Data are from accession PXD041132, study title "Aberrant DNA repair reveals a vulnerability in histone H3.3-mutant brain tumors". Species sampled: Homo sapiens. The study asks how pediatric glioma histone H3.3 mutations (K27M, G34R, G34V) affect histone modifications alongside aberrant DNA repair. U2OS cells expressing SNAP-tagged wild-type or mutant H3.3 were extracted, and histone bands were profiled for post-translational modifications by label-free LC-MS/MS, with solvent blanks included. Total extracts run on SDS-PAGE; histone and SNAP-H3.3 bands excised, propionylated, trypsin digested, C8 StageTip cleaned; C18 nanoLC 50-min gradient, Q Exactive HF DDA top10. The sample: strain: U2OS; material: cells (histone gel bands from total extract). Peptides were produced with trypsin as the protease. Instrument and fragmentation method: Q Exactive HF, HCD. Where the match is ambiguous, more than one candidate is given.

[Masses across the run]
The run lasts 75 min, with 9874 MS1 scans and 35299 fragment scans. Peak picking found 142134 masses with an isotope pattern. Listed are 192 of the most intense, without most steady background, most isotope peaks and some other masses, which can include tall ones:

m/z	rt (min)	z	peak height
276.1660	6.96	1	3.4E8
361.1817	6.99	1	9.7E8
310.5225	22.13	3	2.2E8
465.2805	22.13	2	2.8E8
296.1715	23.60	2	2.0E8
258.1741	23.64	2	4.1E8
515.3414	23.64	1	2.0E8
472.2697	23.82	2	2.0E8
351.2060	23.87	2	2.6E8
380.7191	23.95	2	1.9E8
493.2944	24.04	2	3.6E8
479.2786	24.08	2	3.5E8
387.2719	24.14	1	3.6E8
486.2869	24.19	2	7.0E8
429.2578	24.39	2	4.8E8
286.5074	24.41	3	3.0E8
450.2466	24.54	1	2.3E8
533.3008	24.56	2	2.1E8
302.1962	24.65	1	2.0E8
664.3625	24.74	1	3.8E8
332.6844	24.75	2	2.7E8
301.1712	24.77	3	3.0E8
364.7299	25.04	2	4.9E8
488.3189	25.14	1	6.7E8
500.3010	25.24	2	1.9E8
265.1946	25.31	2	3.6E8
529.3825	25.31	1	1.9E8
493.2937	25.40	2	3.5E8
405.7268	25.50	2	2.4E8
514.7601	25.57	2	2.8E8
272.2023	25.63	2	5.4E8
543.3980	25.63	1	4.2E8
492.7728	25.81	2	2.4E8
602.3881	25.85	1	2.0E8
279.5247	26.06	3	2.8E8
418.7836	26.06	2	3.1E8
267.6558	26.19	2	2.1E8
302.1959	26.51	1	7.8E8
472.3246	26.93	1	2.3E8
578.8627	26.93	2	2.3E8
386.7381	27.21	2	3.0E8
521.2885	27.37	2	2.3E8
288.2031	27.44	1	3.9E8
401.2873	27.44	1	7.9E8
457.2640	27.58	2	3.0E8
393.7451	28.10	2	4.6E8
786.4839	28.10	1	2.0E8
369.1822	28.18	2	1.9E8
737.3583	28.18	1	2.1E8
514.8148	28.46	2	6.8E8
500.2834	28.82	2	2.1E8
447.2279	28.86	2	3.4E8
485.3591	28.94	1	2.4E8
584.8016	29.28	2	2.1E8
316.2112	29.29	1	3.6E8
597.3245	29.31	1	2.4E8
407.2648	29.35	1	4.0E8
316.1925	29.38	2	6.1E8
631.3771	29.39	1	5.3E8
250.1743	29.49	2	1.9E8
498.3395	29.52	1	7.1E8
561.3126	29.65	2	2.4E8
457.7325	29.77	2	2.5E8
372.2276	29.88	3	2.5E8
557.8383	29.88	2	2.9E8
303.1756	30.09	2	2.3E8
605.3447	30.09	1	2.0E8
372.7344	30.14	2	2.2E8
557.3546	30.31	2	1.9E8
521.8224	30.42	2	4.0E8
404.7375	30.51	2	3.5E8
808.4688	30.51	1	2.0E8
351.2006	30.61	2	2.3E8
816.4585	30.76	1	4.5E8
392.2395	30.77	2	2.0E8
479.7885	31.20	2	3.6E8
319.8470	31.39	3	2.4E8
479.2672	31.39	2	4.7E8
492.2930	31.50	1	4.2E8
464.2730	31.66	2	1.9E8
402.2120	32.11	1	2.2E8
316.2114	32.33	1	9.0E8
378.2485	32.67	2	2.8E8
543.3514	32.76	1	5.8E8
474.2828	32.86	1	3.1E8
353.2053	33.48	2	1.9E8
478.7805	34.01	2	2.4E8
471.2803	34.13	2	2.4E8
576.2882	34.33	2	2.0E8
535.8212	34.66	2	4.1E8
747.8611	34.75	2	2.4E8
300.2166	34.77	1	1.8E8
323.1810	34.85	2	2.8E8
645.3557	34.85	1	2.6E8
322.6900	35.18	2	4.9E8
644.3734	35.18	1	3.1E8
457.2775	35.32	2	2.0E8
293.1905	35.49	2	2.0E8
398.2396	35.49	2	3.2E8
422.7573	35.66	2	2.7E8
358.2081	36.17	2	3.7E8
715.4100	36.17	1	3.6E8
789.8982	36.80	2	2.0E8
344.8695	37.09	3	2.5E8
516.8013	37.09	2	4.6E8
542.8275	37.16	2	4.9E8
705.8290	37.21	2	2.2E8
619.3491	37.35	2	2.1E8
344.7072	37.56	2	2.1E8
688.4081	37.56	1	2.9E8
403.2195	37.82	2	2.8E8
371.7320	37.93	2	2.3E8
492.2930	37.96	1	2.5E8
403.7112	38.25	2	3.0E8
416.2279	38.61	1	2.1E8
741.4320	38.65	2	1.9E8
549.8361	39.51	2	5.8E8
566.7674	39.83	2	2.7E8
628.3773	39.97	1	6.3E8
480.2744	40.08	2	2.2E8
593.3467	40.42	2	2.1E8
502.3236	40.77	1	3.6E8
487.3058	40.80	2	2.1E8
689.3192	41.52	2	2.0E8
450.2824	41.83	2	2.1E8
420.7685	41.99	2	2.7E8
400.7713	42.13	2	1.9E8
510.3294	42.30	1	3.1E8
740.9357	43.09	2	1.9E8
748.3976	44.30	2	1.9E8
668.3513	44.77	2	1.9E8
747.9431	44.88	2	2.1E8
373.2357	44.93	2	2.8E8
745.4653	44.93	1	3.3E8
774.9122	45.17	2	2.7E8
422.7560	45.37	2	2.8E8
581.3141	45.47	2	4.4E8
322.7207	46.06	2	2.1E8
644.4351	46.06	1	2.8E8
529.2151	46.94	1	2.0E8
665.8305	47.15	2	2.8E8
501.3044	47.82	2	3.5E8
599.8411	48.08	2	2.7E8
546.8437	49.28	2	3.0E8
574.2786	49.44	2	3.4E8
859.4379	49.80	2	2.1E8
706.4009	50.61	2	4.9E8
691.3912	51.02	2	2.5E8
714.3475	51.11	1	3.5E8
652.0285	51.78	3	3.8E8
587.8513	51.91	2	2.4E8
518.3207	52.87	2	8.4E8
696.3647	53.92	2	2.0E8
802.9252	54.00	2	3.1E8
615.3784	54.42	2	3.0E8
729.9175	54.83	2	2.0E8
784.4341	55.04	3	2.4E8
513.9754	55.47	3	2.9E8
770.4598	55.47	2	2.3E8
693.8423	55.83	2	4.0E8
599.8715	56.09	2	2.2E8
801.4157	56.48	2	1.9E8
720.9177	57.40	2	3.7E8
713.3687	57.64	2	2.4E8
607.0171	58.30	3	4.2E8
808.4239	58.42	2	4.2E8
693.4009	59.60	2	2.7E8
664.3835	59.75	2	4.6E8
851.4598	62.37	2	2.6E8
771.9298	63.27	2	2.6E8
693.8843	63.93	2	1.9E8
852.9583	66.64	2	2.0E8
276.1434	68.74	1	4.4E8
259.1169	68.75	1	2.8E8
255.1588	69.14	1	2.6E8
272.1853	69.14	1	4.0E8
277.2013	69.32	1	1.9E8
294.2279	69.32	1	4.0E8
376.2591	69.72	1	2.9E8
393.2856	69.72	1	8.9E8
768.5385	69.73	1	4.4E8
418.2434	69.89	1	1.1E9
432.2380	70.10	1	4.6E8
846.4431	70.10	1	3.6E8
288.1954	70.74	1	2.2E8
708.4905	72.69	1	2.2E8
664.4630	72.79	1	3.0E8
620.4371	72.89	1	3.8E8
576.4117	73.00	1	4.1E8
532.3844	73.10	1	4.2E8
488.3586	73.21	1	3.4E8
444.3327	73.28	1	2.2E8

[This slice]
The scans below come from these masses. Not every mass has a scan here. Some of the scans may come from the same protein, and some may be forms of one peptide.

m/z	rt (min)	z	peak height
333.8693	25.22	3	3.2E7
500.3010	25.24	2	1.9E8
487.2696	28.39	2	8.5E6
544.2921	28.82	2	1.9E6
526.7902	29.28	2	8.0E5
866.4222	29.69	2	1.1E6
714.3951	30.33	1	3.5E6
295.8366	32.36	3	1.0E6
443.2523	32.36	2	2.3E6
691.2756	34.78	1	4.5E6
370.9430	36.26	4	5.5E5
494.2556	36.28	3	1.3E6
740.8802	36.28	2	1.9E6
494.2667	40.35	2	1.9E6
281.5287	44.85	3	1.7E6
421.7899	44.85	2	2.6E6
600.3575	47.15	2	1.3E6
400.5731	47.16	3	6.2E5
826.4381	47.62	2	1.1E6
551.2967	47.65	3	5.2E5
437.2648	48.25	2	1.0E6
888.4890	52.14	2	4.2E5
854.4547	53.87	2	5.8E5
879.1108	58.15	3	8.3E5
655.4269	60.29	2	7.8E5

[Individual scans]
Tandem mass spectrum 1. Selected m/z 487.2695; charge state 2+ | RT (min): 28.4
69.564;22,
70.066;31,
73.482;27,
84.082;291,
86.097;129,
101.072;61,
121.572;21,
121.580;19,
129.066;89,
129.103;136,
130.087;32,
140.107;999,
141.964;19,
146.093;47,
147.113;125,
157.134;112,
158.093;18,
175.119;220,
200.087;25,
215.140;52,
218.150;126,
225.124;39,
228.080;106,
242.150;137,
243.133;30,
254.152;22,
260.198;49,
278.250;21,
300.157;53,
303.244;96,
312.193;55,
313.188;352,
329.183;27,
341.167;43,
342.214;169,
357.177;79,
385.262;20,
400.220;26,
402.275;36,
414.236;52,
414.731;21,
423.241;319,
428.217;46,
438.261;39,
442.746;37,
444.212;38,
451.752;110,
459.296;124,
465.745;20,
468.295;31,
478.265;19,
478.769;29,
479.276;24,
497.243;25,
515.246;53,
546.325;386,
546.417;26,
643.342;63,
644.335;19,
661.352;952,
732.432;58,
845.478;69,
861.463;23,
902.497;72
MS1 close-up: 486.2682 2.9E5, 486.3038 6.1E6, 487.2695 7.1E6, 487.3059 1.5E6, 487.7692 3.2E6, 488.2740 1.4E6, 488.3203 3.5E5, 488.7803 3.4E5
Labelled peaks: 147.113: y1 | 218.150: y2 | 402.275: y3 | 459.296: y4 | 546.325: y5 | 661.352: y6 | 845.478: y7 | 423.241: y7²⁺ | 902.497: y8 | 451.752: y8²⁺ | 129.066: b2 | 313.188: b3 | 428.217: b4 | 515.246: b5 | 129.103: y1-H2O | 130.087: y1-NH3 | 643.342: y6-H2O | 644.335: y6-NH3 | 414.236: y7-H2O²⁺ | 414.731: y7-NH3²⁺ | 442.746: y8-H2O²⁺ | 497.243: b5-H2O | 101.072: a2 | 400.220: a4 | 478.265: precursor-H2O²⁺ | 242.150: GK[+56.0262] internal | 300.157: K[+56.0262]D internal | 329.183: SGK[+56.0262] internal | 357.177: GK[+56.0262]D internal | 444.212: GK[+56.0262]DS internal | 84.082: Imm-K-NH3
Candidates, best first:
  AGK[+56.0262]DSGK[+56.0262]AK 90%
Source protein: Histone H2A.Z (H2AZ1, P0C0S5) (or a close relative)

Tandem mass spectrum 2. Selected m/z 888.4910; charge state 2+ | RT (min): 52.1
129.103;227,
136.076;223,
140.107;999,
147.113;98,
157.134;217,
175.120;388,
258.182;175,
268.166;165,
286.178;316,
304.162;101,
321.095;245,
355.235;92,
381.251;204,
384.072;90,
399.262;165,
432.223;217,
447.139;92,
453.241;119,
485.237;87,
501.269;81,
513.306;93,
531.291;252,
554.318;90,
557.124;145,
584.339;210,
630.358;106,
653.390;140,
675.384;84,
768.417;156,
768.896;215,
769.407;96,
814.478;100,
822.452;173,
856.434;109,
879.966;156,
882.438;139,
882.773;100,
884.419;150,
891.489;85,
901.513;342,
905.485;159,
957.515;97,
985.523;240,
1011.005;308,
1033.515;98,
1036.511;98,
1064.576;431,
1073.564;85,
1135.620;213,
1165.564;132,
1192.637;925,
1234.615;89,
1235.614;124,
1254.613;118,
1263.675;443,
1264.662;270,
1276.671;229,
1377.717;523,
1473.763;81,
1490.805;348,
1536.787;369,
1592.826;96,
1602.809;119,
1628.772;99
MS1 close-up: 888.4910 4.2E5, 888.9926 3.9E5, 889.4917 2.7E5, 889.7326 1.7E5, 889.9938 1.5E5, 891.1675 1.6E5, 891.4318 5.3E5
Labelled peaks: 175.120: y1 | 304.162: y2 | 432.223: y3 | 531.291: y4 | 630.358: y5 | 814.478: y6 | 901.513: y7 | 1064.576: y8 | 1135.620: y9 | 1192.637: y10 | 1263.675: y11 | 1377.717: y12 | 1490.805: y13 | 286.178: b2 | 399.262: b3 | 513.306: b4 | 584.339: b5 | 1473.763: y13-NH3 | 268.166: b2-H2O | 381.251: b3-H2O | 157.134: a1 | 258.182: a2 | 136.076: Imm-Y
Candidates, best first:
  K[+56.0262]TLNAGAYSK[+56.0262]VVQER 85%
  anything else 15%
Source protein: Palmitoyl-protein thioesterase 1 (PPT1, P50897)

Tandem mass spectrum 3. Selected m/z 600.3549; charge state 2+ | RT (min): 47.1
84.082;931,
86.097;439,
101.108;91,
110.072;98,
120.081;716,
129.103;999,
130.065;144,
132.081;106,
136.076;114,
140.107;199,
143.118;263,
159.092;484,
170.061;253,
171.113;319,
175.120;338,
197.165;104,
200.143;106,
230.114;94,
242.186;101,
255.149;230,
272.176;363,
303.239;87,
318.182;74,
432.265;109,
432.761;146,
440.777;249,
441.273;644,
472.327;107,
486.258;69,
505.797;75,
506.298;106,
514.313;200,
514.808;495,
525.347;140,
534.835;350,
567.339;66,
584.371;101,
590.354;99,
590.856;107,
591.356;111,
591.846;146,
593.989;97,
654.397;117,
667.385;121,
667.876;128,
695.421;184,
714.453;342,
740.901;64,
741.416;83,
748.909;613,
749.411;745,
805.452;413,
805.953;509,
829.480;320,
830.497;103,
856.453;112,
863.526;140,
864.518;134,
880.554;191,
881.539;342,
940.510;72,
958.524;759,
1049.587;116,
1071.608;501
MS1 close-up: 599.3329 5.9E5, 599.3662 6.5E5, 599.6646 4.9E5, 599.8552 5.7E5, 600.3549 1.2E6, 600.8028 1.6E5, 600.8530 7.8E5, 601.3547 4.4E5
Labelled peaks: 175.120: y1 | 472.327: y3 | 714.453: y5 | 829.480: y6 | 958.524: y7 | 1071.608: y8 | 242.186: b2 | 486.258: b4 | 940.510: y7-H2O | 101.108: a1 | 591.356: precursor-H2O²⁺ | 591.846: precursor-NH3²⁺ | 84.082: Imm-K-NH3 | 86.097: Imm-L/I
Candidates, best first:
  KLEDLELK[+56.0262]R 90%
Source protein: Serine/threonine-protein phosphatase 2A 56 kDa regulatory subunit epsilon isoform (PPP2R5E, Q16537)

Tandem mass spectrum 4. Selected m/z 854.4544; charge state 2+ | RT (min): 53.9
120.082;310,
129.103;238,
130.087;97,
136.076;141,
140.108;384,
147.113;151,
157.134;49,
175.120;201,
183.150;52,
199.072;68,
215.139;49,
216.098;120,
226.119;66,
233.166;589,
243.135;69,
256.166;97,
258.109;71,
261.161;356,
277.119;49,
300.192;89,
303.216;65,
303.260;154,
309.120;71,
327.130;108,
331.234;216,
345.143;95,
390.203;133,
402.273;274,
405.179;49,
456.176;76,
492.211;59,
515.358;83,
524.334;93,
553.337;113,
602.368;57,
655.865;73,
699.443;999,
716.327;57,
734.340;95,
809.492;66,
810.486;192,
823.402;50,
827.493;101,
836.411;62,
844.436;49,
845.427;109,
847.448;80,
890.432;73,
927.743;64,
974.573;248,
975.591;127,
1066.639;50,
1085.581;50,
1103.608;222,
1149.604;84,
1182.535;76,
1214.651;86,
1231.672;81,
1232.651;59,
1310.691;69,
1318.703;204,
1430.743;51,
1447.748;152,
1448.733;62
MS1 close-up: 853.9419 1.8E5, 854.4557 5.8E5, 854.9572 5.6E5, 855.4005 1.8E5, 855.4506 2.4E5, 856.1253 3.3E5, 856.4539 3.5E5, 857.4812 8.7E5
Labelled peaks: 147.113: y1 | 331.234: y2 | 402.273: y3 | 515.358: y4 | 699.443: y6 | 827.493: y7 | 974.573: y8 | 1103.608: y9 | 1231.672: y10 | 1318.703: y11 | 1447.748: y12 | 261.161: b2 | 390.203: b3 | 734.340: b6 | 129.103: y1-H2O | 130.087: y1-NH3 | 809.492: y7-H2O | 1214.651: y10-NH3 | 716.327: b6-H2O | 233.166: a2 | 215.139: LE-CO internal | 216.098: SQ internal | 226.119: QP internal | 243.135: LE internal | 256.166: AK[+56.0262] internal | 258.109: QE internal | 277.119: EF internal | 327.130: ESQ-H2O internal | 345.143: ESQ internal | 405.179: QEF internal | 492.211: SQEF internal | 553.337: PSIAK[+56.0262] internal | 120.082: Imm-F
Candidates, best first:
  FLESQEFQPSIAK[+56.0262]K 90%
Source protein: Serine/threonine-protein phosphatase 2A 56 kDa regulatory subunit epsilon isoform (PPP2R5E, Q16537)

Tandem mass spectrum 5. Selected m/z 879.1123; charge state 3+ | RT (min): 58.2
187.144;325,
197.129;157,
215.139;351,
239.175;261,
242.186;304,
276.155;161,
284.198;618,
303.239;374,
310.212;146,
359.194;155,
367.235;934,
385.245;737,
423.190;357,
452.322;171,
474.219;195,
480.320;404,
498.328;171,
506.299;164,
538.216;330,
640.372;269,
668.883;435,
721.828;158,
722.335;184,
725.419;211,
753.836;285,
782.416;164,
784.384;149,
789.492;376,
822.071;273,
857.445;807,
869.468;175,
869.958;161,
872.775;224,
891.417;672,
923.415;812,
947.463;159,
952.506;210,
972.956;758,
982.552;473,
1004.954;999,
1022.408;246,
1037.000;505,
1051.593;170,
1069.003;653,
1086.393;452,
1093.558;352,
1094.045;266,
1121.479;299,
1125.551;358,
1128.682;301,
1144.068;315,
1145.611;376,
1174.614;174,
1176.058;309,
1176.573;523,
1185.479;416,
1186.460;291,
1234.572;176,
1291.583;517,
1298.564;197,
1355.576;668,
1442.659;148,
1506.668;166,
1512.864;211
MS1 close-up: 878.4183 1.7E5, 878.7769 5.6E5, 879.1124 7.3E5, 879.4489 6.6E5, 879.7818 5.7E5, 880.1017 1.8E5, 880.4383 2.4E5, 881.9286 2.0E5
Labelled peaks: no assignments
Candidates, best first: no reliable match

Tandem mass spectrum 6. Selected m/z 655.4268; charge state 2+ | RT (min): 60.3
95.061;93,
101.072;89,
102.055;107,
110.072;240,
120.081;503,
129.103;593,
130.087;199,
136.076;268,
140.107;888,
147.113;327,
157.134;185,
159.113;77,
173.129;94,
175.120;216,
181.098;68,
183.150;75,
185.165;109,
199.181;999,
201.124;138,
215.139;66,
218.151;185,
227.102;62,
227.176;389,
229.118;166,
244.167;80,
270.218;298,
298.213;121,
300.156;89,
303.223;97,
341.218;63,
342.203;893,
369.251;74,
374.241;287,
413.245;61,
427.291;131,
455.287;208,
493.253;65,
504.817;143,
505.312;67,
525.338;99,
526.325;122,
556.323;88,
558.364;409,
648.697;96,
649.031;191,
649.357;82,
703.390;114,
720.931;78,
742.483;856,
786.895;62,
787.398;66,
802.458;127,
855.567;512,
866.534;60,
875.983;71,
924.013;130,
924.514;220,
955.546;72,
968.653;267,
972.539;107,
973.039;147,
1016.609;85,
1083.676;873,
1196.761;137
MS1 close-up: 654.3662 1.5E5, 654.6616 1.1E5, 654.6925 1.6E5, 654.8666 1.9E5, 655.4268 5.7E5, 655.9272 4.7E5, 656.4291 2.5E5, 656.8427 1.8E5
Labelled peaks: 147.113: y1 | 218.151: y2 | 374.241: y4 | 558.364: y5 | 742.483: y6 | 855.567: y7 | 968.653: y8 | 1083.676: y9 | 1196.761: y10 | 227.176: b2 | 342.203: b3 | 455.287: b4 | 129.103: y1-H2O | 130.087: y1-NH3 | 201.124: y2-NH3 | 199.181: a2 | 427.291: a4 | 229.118: LD internal | 270.218: IK[+56.0262]-CO internal | 298.213: IK[+56.0262] internal | 341.218: K[+56.0262]GV internal | 369.251: K[+56.0262]K[+56.0262] internal | 525.338: K[+56.0262]K[+56.0262]GV internal | 526.325: DLIK[+56.0262] internal
Candidates, best first:
  ILDLIK[+56.0262]K[+56.0262]GVAK 90%
Source protein: Probable ATP-dependent RNA helicase DDX6 (DDX6, P26196)

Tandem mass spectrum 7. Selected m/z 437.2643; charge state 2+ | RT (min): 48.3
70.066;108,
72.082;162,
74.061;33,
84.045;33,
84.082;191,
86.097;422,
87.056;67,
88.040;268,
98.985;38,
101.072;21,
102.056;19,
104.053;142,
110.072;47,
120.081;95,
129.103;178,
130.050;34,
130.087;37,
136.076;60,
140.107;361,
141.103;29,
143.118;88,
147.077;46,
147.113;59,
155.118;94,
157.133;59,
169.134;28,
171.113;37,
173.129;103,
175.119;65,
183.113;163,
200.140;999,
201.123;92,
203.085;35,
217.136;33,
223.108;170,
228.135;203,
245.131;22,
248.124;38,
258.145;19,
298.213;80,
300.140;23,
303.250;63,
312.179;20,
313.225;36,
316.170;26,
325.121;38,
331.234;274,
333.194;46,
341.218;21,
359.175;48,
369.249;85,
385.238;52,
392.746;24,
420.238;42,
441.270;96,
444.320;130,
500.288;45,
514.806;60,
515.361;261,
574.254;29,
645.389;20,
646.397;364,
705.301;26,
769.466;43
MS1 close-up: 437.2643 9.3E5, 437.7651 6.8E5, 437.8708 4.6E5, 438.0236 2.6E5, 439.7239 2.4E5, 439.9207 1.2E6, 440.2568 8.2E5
Labelled peaks: 147.113: y1 | 331.234: y2 | 444.320: y3 | 515.361: y4 | 646.397: y5 | 228.135: b2 | 359.175: b3 | 129.103: y1-H2O | 130.087: y1-NH3 | 313.225: y2-H2O | 87.056: a1 | 200.140: a2 | 203.085: MA internal | 217.136: LM-CO internal | 245.131: LM internal | 298.213: LK[+56.0262] internal | 316.170: LMA internal | 369.249: ALK[+56.0262] internal | 500.288: MALK[+56.0262] internal | 84.082: Imm-K-NH3 | 86.097: Imm-L/I | 104.053: Imm-M
Candidates, best first:
  NLMALK[+56.0262]K 90%
Source protein: Palmitoyl-protein thioesterase 1 (PPT1, P50897)

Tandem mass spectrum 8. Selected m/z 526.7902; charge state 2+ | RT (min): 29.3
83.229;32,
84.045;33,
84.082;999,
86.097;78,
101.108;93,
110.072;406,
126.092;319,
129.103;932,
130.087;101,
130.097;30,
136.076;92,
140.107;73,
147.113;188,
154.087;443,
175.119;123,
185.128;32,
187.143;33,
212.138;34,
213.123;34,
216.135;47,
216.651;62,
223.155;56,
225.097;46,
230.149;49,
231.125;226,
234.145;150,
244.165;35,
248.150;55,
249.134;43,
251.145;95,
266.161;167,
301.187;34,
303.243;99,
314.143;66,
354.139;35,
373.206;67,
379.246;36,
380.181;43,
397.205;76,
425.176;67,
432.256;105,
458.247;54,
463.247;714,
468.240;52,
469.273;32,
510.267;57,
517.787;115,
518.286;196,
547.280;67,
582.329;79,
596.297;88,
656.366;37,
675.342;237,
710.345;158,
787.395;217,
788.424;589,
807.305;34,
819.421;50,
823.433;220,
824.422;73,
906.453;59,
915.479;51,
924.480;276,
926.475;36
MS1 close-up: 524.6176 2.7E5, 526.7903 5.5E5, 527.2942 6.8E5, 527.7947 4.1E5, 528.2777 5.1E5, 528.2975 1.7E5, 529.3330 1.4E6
Labelled peaks: 147.113: y1 | 234.145: y2 | 397.205: y3 | 468.240: y4 | 596.297: y6 | 710.345: y7 | 823.433: y8 | 924.480: y9 | 230.149: b2 | 656.366: b7 | 819.421: b8 | 906.453: b9 | 129.103: y1-H2O | 130.087: y1-NH3 | 216.135: y2-H2O | 380.181: y3-NH3 | 212.138: b2-H2O | 213.123: b2-NH3 | 101.108: a1 | 517.787: precursor-H2O²⁺ | 518.286: precursor-NH3²⁺ | 314.143: NAGA internal | 84.082: Imm-K-NH3 | 86.097: Imm-L/I | 136.076: Imm-Y
Candidates, best first:
  KTLNAGAYSK 99%
Source protein: Palmitoyl-protein thioesterase 1 (PPT1, P50897)

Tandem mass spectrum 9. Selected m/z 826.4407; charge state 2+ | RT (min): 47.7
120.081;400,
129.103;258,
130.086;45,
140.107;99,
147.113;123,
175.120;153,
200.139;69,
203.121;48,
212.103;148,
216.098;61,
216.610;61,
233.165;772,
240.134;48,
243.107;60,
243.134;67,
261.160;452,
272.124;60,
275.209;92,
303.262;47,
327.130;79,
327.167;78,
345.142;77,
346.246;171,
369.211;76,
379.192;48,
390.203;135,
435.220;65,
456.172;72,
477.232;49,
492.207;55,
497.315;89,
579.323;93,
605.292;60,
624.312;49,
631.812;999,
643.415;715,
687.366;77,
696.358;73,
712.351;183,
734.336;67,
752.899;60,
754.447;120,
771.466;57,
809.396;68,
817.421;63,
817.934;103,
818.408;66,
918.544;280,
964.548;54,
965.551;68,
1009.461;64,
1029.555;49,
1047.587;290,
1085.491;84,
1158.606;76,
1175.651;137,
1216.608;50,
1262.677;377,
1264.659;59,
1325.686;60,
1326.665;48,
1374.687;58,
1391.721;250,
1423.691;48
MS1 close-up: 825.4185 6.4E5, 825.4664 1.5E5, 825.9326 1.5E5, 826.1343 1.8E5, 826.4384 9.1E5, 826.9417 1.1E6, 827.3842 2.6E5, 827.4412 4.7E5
Relative to scan 4, this peptide measures about 56.03 Da lighter. Shared peaks include that scan's b2, b3, b6 and y1. Moved by the same mass: that scan's y2 to 275.209, y3 to 346.246, y6 to 643.415, y7 to 771.466, y8 to 918.544.
Labelled peaks: 147.113: y1 | 275.209: y2 | 346.246: y3 | 643.415: y6 | 771.466: y7 | 918.544: y8 | 1047.587: y9 | 1175.651: y10 | 1262.677: y11 | 1391.721: y12 | 696.358: y12²⁺ | 752.899: y13²⁺ | 261.160: b2 | 390.203: b3 | 477.232: b4 | 605.292: b5 | 734.336: b6 | 1009.461: b8 | 129.103: y1-H2O | 130.086: y1-NH3 | 754.447: y7-NH3 | 1158.606: y10-NH3 | 579.323: y10-H2O²⁺ | 1374.687: y12-NH3 | 233.165: a2 | 817.934: precursor-NH3²⁺ | 200.139: AK internal | 216.098: SQ internal | 243.134: LE internal | 327.130: ESQ-H2O internal | 345.142: ESQ internal | 369.211: PSIA internal | 492.207: SQEF internal | 120.081: Imm-F
Candidates, best first:
  FLESQEFQPSIAKK 99%
Source protein: Serine/threonine-protein phosphatase 2A 56 kDa regulatory subunit epsilon isoform (PPP2R5E, Q16537)

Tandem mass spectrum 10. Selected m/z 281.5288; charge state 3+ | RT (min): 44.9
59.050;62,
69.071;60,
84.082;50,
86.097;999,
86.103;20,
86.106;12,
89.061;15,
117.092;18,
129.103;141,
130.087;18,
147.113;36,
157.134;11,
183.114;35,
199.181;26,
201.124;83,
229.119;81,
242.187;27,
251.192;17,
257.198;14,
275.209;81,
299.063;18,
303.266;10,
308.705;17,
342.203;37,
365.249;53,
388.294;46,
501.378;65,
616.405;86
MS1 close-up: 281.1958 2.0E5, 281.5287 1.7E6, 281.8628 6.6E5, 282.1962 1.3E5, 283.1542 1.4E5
Against scan 6, this peptide measures about 467.27 Da lighter. Recurring here: that scan's b3 and y1. Shifted by that mass: scan 6's y6 to 275.209 (y2 here), y7 to 388.294 (y3 here), y8 to 501.378 (y4 here), y9 to 616.405 (y5 here).
Labelled peaks: 147.113: y1 | 275.209: y2 | 388.294: y3 | 501.378: y4 | 251.192: y4²⁺ | 616.405: y5 | 308.705: y5²⁺ | 365.249: y6²⁺ | 342.203: b3 | 129.103: y1-H2O | 130.087: y1-NH3 | 257.198: y2-H2O | 199.181: a2 | 201.124: LD-CO internal | 229.119: LD internal | 242.187: IK internal | 84.082: Imm-K-NH3 | 86.097: Imm-L/I
Candidates, best first:
  ILDLIKK 98%
Source protein: Probable ATP-dependent RNA helicase DDX6 (DDX6, P26196) (or a close relative)

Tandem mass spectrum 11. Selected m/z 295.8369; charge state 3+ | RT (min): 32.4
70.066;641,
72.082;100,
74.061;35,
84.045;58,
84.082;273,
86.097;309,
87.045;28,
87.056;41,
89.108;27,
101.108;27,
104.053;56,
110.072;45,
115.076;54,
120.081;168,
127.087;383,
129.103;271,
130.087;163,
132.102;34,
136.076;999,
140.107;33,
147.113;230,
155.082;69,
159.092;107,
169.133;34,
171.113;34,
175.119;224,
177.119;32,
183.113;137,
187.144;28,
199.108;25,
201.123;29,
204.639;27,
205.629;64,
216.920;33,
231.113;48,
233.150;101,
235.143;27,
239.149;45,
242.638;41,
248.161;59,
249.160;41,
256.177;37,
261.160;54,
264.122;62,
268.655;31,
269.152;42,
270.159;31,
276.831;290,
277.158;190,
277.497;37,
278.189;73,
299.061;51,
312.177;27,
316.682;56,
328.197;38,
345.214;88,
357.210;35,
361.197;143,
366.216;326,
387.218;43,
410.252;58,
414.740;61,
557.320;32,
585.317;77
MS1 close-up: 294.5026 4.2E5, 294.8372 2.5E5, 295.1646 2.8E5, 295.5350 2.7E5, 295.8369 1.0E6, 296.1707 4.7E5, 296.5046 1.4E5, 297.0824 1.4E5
Labelled peaks: 147.113: y1 | 74.061: y1²⁺ | 248.161: y2 | 345.214: y3 | 316.682: y5²⁺ | 366.216: y6²⁺ | 414.740: y7²⁺ | 276.831: y7³⁺ | 155.082: b2 | 410.252: b4 | 205.629: b4²⁺ | 129.103: y1-H2O | 130.087: y1-NH3 | 357.210: y6-H2O²⁺ | 361.197: b7-H2O²⁺ | 127.087: a2 | 387.218: VRM internal | 70.066: Imm-P | 72.082: Imm-V | 84.082: Imm-K-NH3 | 101.108: Imm-K | 104.053: Imm-M
Candidates, best first:
  GPVRMPTK 99%
Source protein: Small ribosomal subunit protein uS10 (RPS20, P60866)

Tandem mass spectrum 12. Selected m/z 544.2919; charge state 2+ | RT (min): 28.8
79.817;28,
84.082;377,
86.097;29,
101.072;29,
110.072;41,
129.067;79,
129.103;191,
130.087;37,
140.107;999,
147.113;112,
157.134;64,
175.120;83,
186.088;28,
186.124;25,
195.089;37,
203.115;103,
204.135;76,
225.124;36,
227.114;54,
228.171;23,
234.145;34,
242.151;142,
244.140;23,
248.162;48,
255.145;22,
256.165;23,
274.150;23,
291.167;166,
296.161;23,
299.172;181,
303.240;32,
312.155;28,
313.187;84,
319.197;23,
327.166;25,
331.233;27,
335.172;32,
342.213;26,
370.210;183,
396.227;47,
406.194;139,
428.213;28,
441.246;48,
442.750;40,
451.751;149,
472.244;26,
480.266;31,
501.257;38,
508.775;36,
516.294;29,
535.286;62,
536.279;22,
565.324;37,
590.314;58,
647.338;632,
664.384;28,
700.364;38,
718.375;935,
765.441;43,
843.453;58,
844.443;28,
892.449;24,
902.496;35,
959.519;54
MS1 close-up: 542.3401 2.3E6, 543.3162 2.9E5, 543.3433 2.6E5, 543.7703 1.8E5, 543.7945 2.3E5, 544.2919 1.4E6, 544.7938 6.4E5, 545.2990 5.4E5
Labelled peaks: 147.113: y1 | 204.135: y2 | 291.167: y3 | 406.194: y4 | 590.314: y5 | 647.338: y6 | 718.375: y7 | 902.496: y8 | 451.751: y8²⁺ | 959.519: y9 | 480.266: y9²⁺ | 508.775: y10²⁺ | 129.067: b2 | 186.088: b3 | 370.210: b4 | 441.246: b5 | 129.103: y1-H2O | 130.087: y1-NH3 | 186.124: y2-H2O | 700.364: y7-H2O | 442.750: y8-H2O²⁺ | 664.384: b7-H2O | 101.072: a2 | 342.213: a4 | 535.286: precursor-H2O²⁺ | 228.171: K[+56.0262]A-CO internal | 242.151: GK[+56.0262] internal | 256.165: K[+56.0262]A internal | 299.172: GGK[+56.0262] internal | 313.187: GK[+56.0262]A internal | 428.213: AGK[+56.0262]D internal | 84.082: Imm-K-NH3
Candidates, best first:
  AGGK[+56.0262]AGK[+56.0262]DSGK 90%
Source protein: Histone H2A.Z (H2AZ1, P0C0S5) (or a close relative)

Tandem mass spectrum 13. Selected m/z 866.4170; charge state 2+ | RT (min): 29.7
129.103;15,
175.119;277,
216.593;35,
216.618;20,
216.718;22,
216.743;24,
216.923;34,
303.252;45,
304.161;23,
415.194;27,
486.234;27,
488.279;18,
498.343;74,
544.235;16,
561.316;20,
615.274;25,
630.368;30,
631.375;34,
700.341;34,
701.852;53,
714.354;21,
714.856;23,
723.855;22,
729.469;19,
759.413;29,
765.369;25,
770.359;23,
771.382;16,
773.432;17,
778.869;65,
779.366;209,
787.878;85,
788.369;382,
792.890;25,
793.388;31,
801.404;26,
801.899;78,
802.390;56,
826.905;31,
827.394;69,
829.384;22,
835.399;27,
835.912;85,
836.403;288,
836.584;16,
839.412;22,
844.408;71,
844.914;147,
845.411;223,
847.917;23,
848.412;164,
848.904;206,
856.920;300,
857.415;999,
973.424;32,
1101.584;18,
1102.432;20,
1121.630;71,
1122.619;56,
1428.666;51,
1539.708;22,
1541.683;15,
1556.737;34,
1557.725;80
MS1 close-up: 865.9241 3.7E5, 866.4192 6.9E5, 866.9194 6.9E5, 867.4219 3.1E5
Labelled peaks: 175.119: y1 | 304.161: y2 | 630.368: y5 | 759.413: y6 | 701.852: y12²⁺ | 801.899: y14²⁺ | 486.234: b4 | 615.274: b5 | 973.424: b9 | 1428.666: b13 | 1557.725: b14 | 779.366: b14²⁺ | 792.890: y14-H2O²⁺ | 793.388: y14-NH3²⁺ | 1539.708: b14-H2O | 770.359: b14-H2O²⁺ | 857.415: precursor-H2O²⁺ | 415.194: ERE internal
Candidates, best first:
  EAEREGATEEAVRER 99%
Source protein: Methylthioribose-1-phosphate isomerase (MRI1, Q9BV20)

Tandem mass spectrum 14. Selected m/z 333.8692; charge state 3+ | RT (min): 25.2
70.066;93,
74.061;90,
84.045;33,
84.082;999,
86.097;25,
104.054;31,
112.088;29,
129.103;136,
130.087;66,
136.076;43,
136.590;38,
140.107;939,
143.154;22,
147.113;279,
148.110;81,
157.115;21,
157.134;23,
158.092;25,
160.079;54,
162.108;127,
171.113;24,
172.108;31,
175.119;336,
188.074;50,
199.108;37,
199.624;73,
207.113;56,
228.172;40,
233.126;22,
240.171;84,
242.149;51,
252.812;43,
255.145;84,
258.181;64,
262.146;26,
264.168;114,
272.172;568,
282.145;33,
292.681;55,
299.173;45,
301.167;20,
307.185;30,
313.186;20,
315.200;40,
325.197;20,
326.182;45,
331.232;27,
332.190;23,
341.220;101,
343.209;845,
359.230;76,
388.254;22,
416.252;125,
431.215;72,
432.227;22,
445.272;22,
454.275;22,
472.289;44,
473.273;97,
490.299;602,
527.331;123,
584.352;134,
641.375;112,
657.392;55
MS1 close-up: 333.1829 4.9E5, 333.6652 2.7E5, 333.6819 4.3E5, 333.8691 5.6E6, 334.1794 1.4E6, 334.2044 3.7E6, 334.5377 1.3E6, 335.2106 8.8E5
Labelled peaks: 175.119: y1 | 343.209: y3 | 172.108: y3²⁺ | 527.331: y5 | 264.168: y5²⁺ | 129.103: b2²⁺ | 473.273: b4 | 657.392: b6 | 158.092: y1-NH3 | 325.197: y3-H2O | 326.182: y3-NH3 | 240.171: b2-NH3 | 70.066: Imm-P | 74.061: Imm-T | 84.082: Imm-K-NH3 | 86.097: Imm-L/I | 112.088: Imm-R-NH3
Candidates, best first:
  KKDTLAPAR 90%
Source protein: Protein moonraker (KIAA0753, Q2KHM9)

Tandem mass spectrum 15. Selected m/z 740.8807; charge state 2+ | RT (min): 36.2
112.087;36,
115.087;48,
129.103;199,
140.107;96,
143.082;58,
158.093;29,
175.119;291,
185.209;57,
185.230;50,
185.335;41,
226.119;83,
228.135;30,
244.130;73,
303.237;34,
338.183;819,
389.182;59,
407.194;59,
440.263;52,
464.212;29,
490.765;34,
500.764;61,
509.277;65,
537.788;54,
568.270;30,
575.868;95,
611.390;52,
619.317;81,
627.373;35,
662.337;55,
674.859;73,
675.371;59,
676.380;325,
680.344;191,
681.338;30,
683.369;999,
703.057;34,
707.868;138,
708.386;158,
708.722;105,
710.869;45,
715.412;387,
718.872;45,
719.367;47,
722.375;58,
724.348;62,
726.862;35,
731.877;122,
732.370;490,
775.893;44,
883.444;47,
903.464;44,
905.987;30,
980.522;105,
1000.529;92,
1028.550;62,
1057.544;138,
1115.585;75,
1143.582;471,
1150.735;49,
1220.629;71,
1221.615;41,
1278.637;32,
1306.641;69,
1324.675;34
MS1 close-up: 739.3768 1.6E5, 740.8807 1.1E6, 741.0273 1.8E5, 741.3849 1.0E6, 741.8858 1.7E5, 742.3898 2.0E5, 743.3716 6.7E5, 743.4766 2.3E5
Labelled peaks: 175.119: y1 | 338.183: y2 | 568.270: y4 | 509.277: y8²⁺ | 537.788: y9²⁺ | 619.317: y10²⁺ | 683.369: y11²⁺ | 244.130: b2 | 407.194: b3 | 464.212: b4 | 1143.582: b10 | 1306.641: b11 | 158.093: y1-NH3 | 903.464: y7-NH3 | 1000.529: y8-NH3 | 500.764: y8-NH3²⁺ | 1057.544: y9-NH3 | 674.859: y11-NH3²⁺ | 226.119: b2-H2O | 389.182: b3-H2O | 1115.585: a10 | 731.877: precursor-H2O²⁺ | 732.370: precursor-NH3²⁺ | 112.087: Imm-R-NH3
Candidates, best first:
  DKYGPPVRTEYR 99%
Source protein: Serine/arginine-rich splicing factor 6 (SRSF6, Q13247)

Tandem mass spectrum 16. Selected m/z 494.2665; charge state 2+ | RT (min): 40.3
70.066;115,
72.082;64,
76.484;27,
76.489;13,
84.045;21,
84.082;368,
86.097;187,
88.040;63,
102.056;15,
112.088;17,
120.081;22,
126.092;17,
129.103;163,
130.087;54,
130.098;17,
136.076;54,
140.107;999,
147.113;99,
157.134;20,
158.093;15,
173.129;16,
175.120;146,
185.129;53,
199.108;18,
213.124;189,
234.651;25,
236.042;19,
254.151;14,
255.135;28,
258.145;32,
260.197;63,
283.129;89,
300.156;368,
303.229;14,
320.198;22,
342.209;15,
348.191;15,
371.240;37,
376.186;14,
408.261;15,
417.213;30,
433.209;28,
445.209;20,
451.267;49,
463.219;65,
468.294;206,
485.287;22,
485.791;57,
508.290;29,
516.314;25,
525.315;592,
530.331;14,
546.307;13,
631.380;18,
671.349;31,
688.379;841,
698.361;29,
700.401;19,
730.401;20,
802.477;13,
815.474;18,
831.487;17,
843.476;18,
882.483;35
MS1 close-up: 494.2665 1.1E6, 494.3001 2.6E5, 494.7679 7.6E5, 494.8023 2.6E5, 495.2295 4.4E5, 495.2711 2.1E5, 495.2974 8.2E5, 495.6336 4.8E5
Labelled peaks: 175.120: y1 | 371.240: y3 | 468.294: y4 | 234.651: y4²⁺ | 525.315: y5 | 688.379: y6 | 300.156: b2 | 463.219: b3 | 158.093: y1-NH3 | 451.267: y4-NH3 | 508.290: y5-NH3 | 671.349: y6-NH3 | 283.129: b2-NH3 | 445.209: b3-H2O | 88.040: a1 | 320.198: K[+56.0262]Y-CO internal | 348.191: K[+56.0262]Y internal | 70.066: Imm-P | 72.082: Imm-V | 112.088: Imm-R-NH3 | 136.076: Imm-Y
Candidates, best first:
  DK[+56.0262]YGPPVR 90%
Source protein: Serine/arginine-rich splicing factor 6 (SRSF6, Q13247)

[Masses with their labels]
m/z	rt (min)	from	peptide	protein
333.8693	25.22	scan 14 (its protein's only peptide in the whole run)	KKDTLAPAR	KIAA0753 (rests on one peptide)
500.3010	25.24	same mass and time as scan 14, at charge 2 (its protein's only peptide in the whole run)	KKDTLAPAR	KIAA0753 (rests on one peptide)
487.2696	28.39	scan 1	AGK[+56.0262]DSGK[+56.0262]AK	H2AZ1 (or a close relative)
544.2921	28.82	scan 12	AGGK[+56.0262]AGK[+56.0262]DSGK	H2AZ1 (or a close relative)
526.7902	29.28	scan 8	KTLNAGAYSK	PPT1
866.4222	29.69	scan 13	EAEREGATEEAVRER	MRI1
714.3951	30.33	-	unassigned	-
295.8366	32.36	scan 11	GPVRMPTK	RPS20
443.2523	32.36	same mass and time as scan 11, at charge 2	GPVRMPTK	RPS20
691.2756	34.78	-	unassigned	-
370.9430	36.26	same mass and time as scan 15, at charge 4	DKYGPPVRTEYR	SRSF6
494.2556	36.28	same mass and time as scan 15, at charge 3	DKYGPPVRTEYR	SRSF6
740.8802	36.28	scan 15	DKYGPPVRTEYR	SRSF6
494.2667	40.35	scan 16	DK[+56.0262]YGPPVR	SRSF6
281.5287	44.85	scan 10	ILDLIKK	DDX6 (or a close relative)
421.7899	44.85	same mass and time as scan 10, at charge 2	ILDLIKK	DDX6 (or a close relative)
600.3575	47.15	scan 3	KLEDLELK[+56.0262]R	PPP2R5E
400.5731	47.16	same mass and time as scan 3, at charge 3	KLEDLELK[+56.0262]R	PPP2R5E
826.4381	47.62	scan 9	FLESQEFQPSIAKK	PPP2R5E
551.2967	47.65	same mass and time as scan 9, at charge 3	FLESQEFQPSIAKK	PPP2R5E
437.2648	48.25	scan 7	NLMALK[+56.0262]K	PPT1
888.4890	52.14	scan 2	K[+56.0262]TLNAGAYSK[+56.0262]VVQER	PPT1
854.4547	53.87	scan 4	FLESQEFQPSIAK[+56.0262]K	PPP2R5E
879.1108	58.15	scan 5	unassigned	-
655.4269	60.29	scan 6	ILDLIK[+56.0262]K[+56.0262]GVAK	DDX6

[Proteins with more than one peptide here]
- Scans 1 and 12: 2 peptides of Histone H2A.Z (H2AZ1, P0C0S5). These scans cover residues 2-14 of its 128 residues. Each could also come from a close relative.
- Scans 2, 7 and 8: 3 peptides of Palmitoyl-protein thioesterase 1 (PPT1, P50897). These scans cover residues 165-179 and 218-224 of its 306 residues.
- Scans 3, 4 and 9: 2 peptides of Serine/threonine-protein phosphatase 2A 56 kDa regulatory subunit epsilon isoform (PPP2R5E, Q16537). These scans cover residues 161-174 and 449-457 of its 467 residues.
- Scans 6 and 10: 2 peptides of Probable ATP-dependent RNA helicase DDX6 (DDX6, P26196). These scans cover residues 226-236 of its 483 residues. 1 of the peptides could also come from a close relative.
- Scans 15 and 16: 2 peptides of Serine/arginine-rich splicing factor 6 (SRSF6, Q13247). These scans cover residues 100-111 of its 344 residues.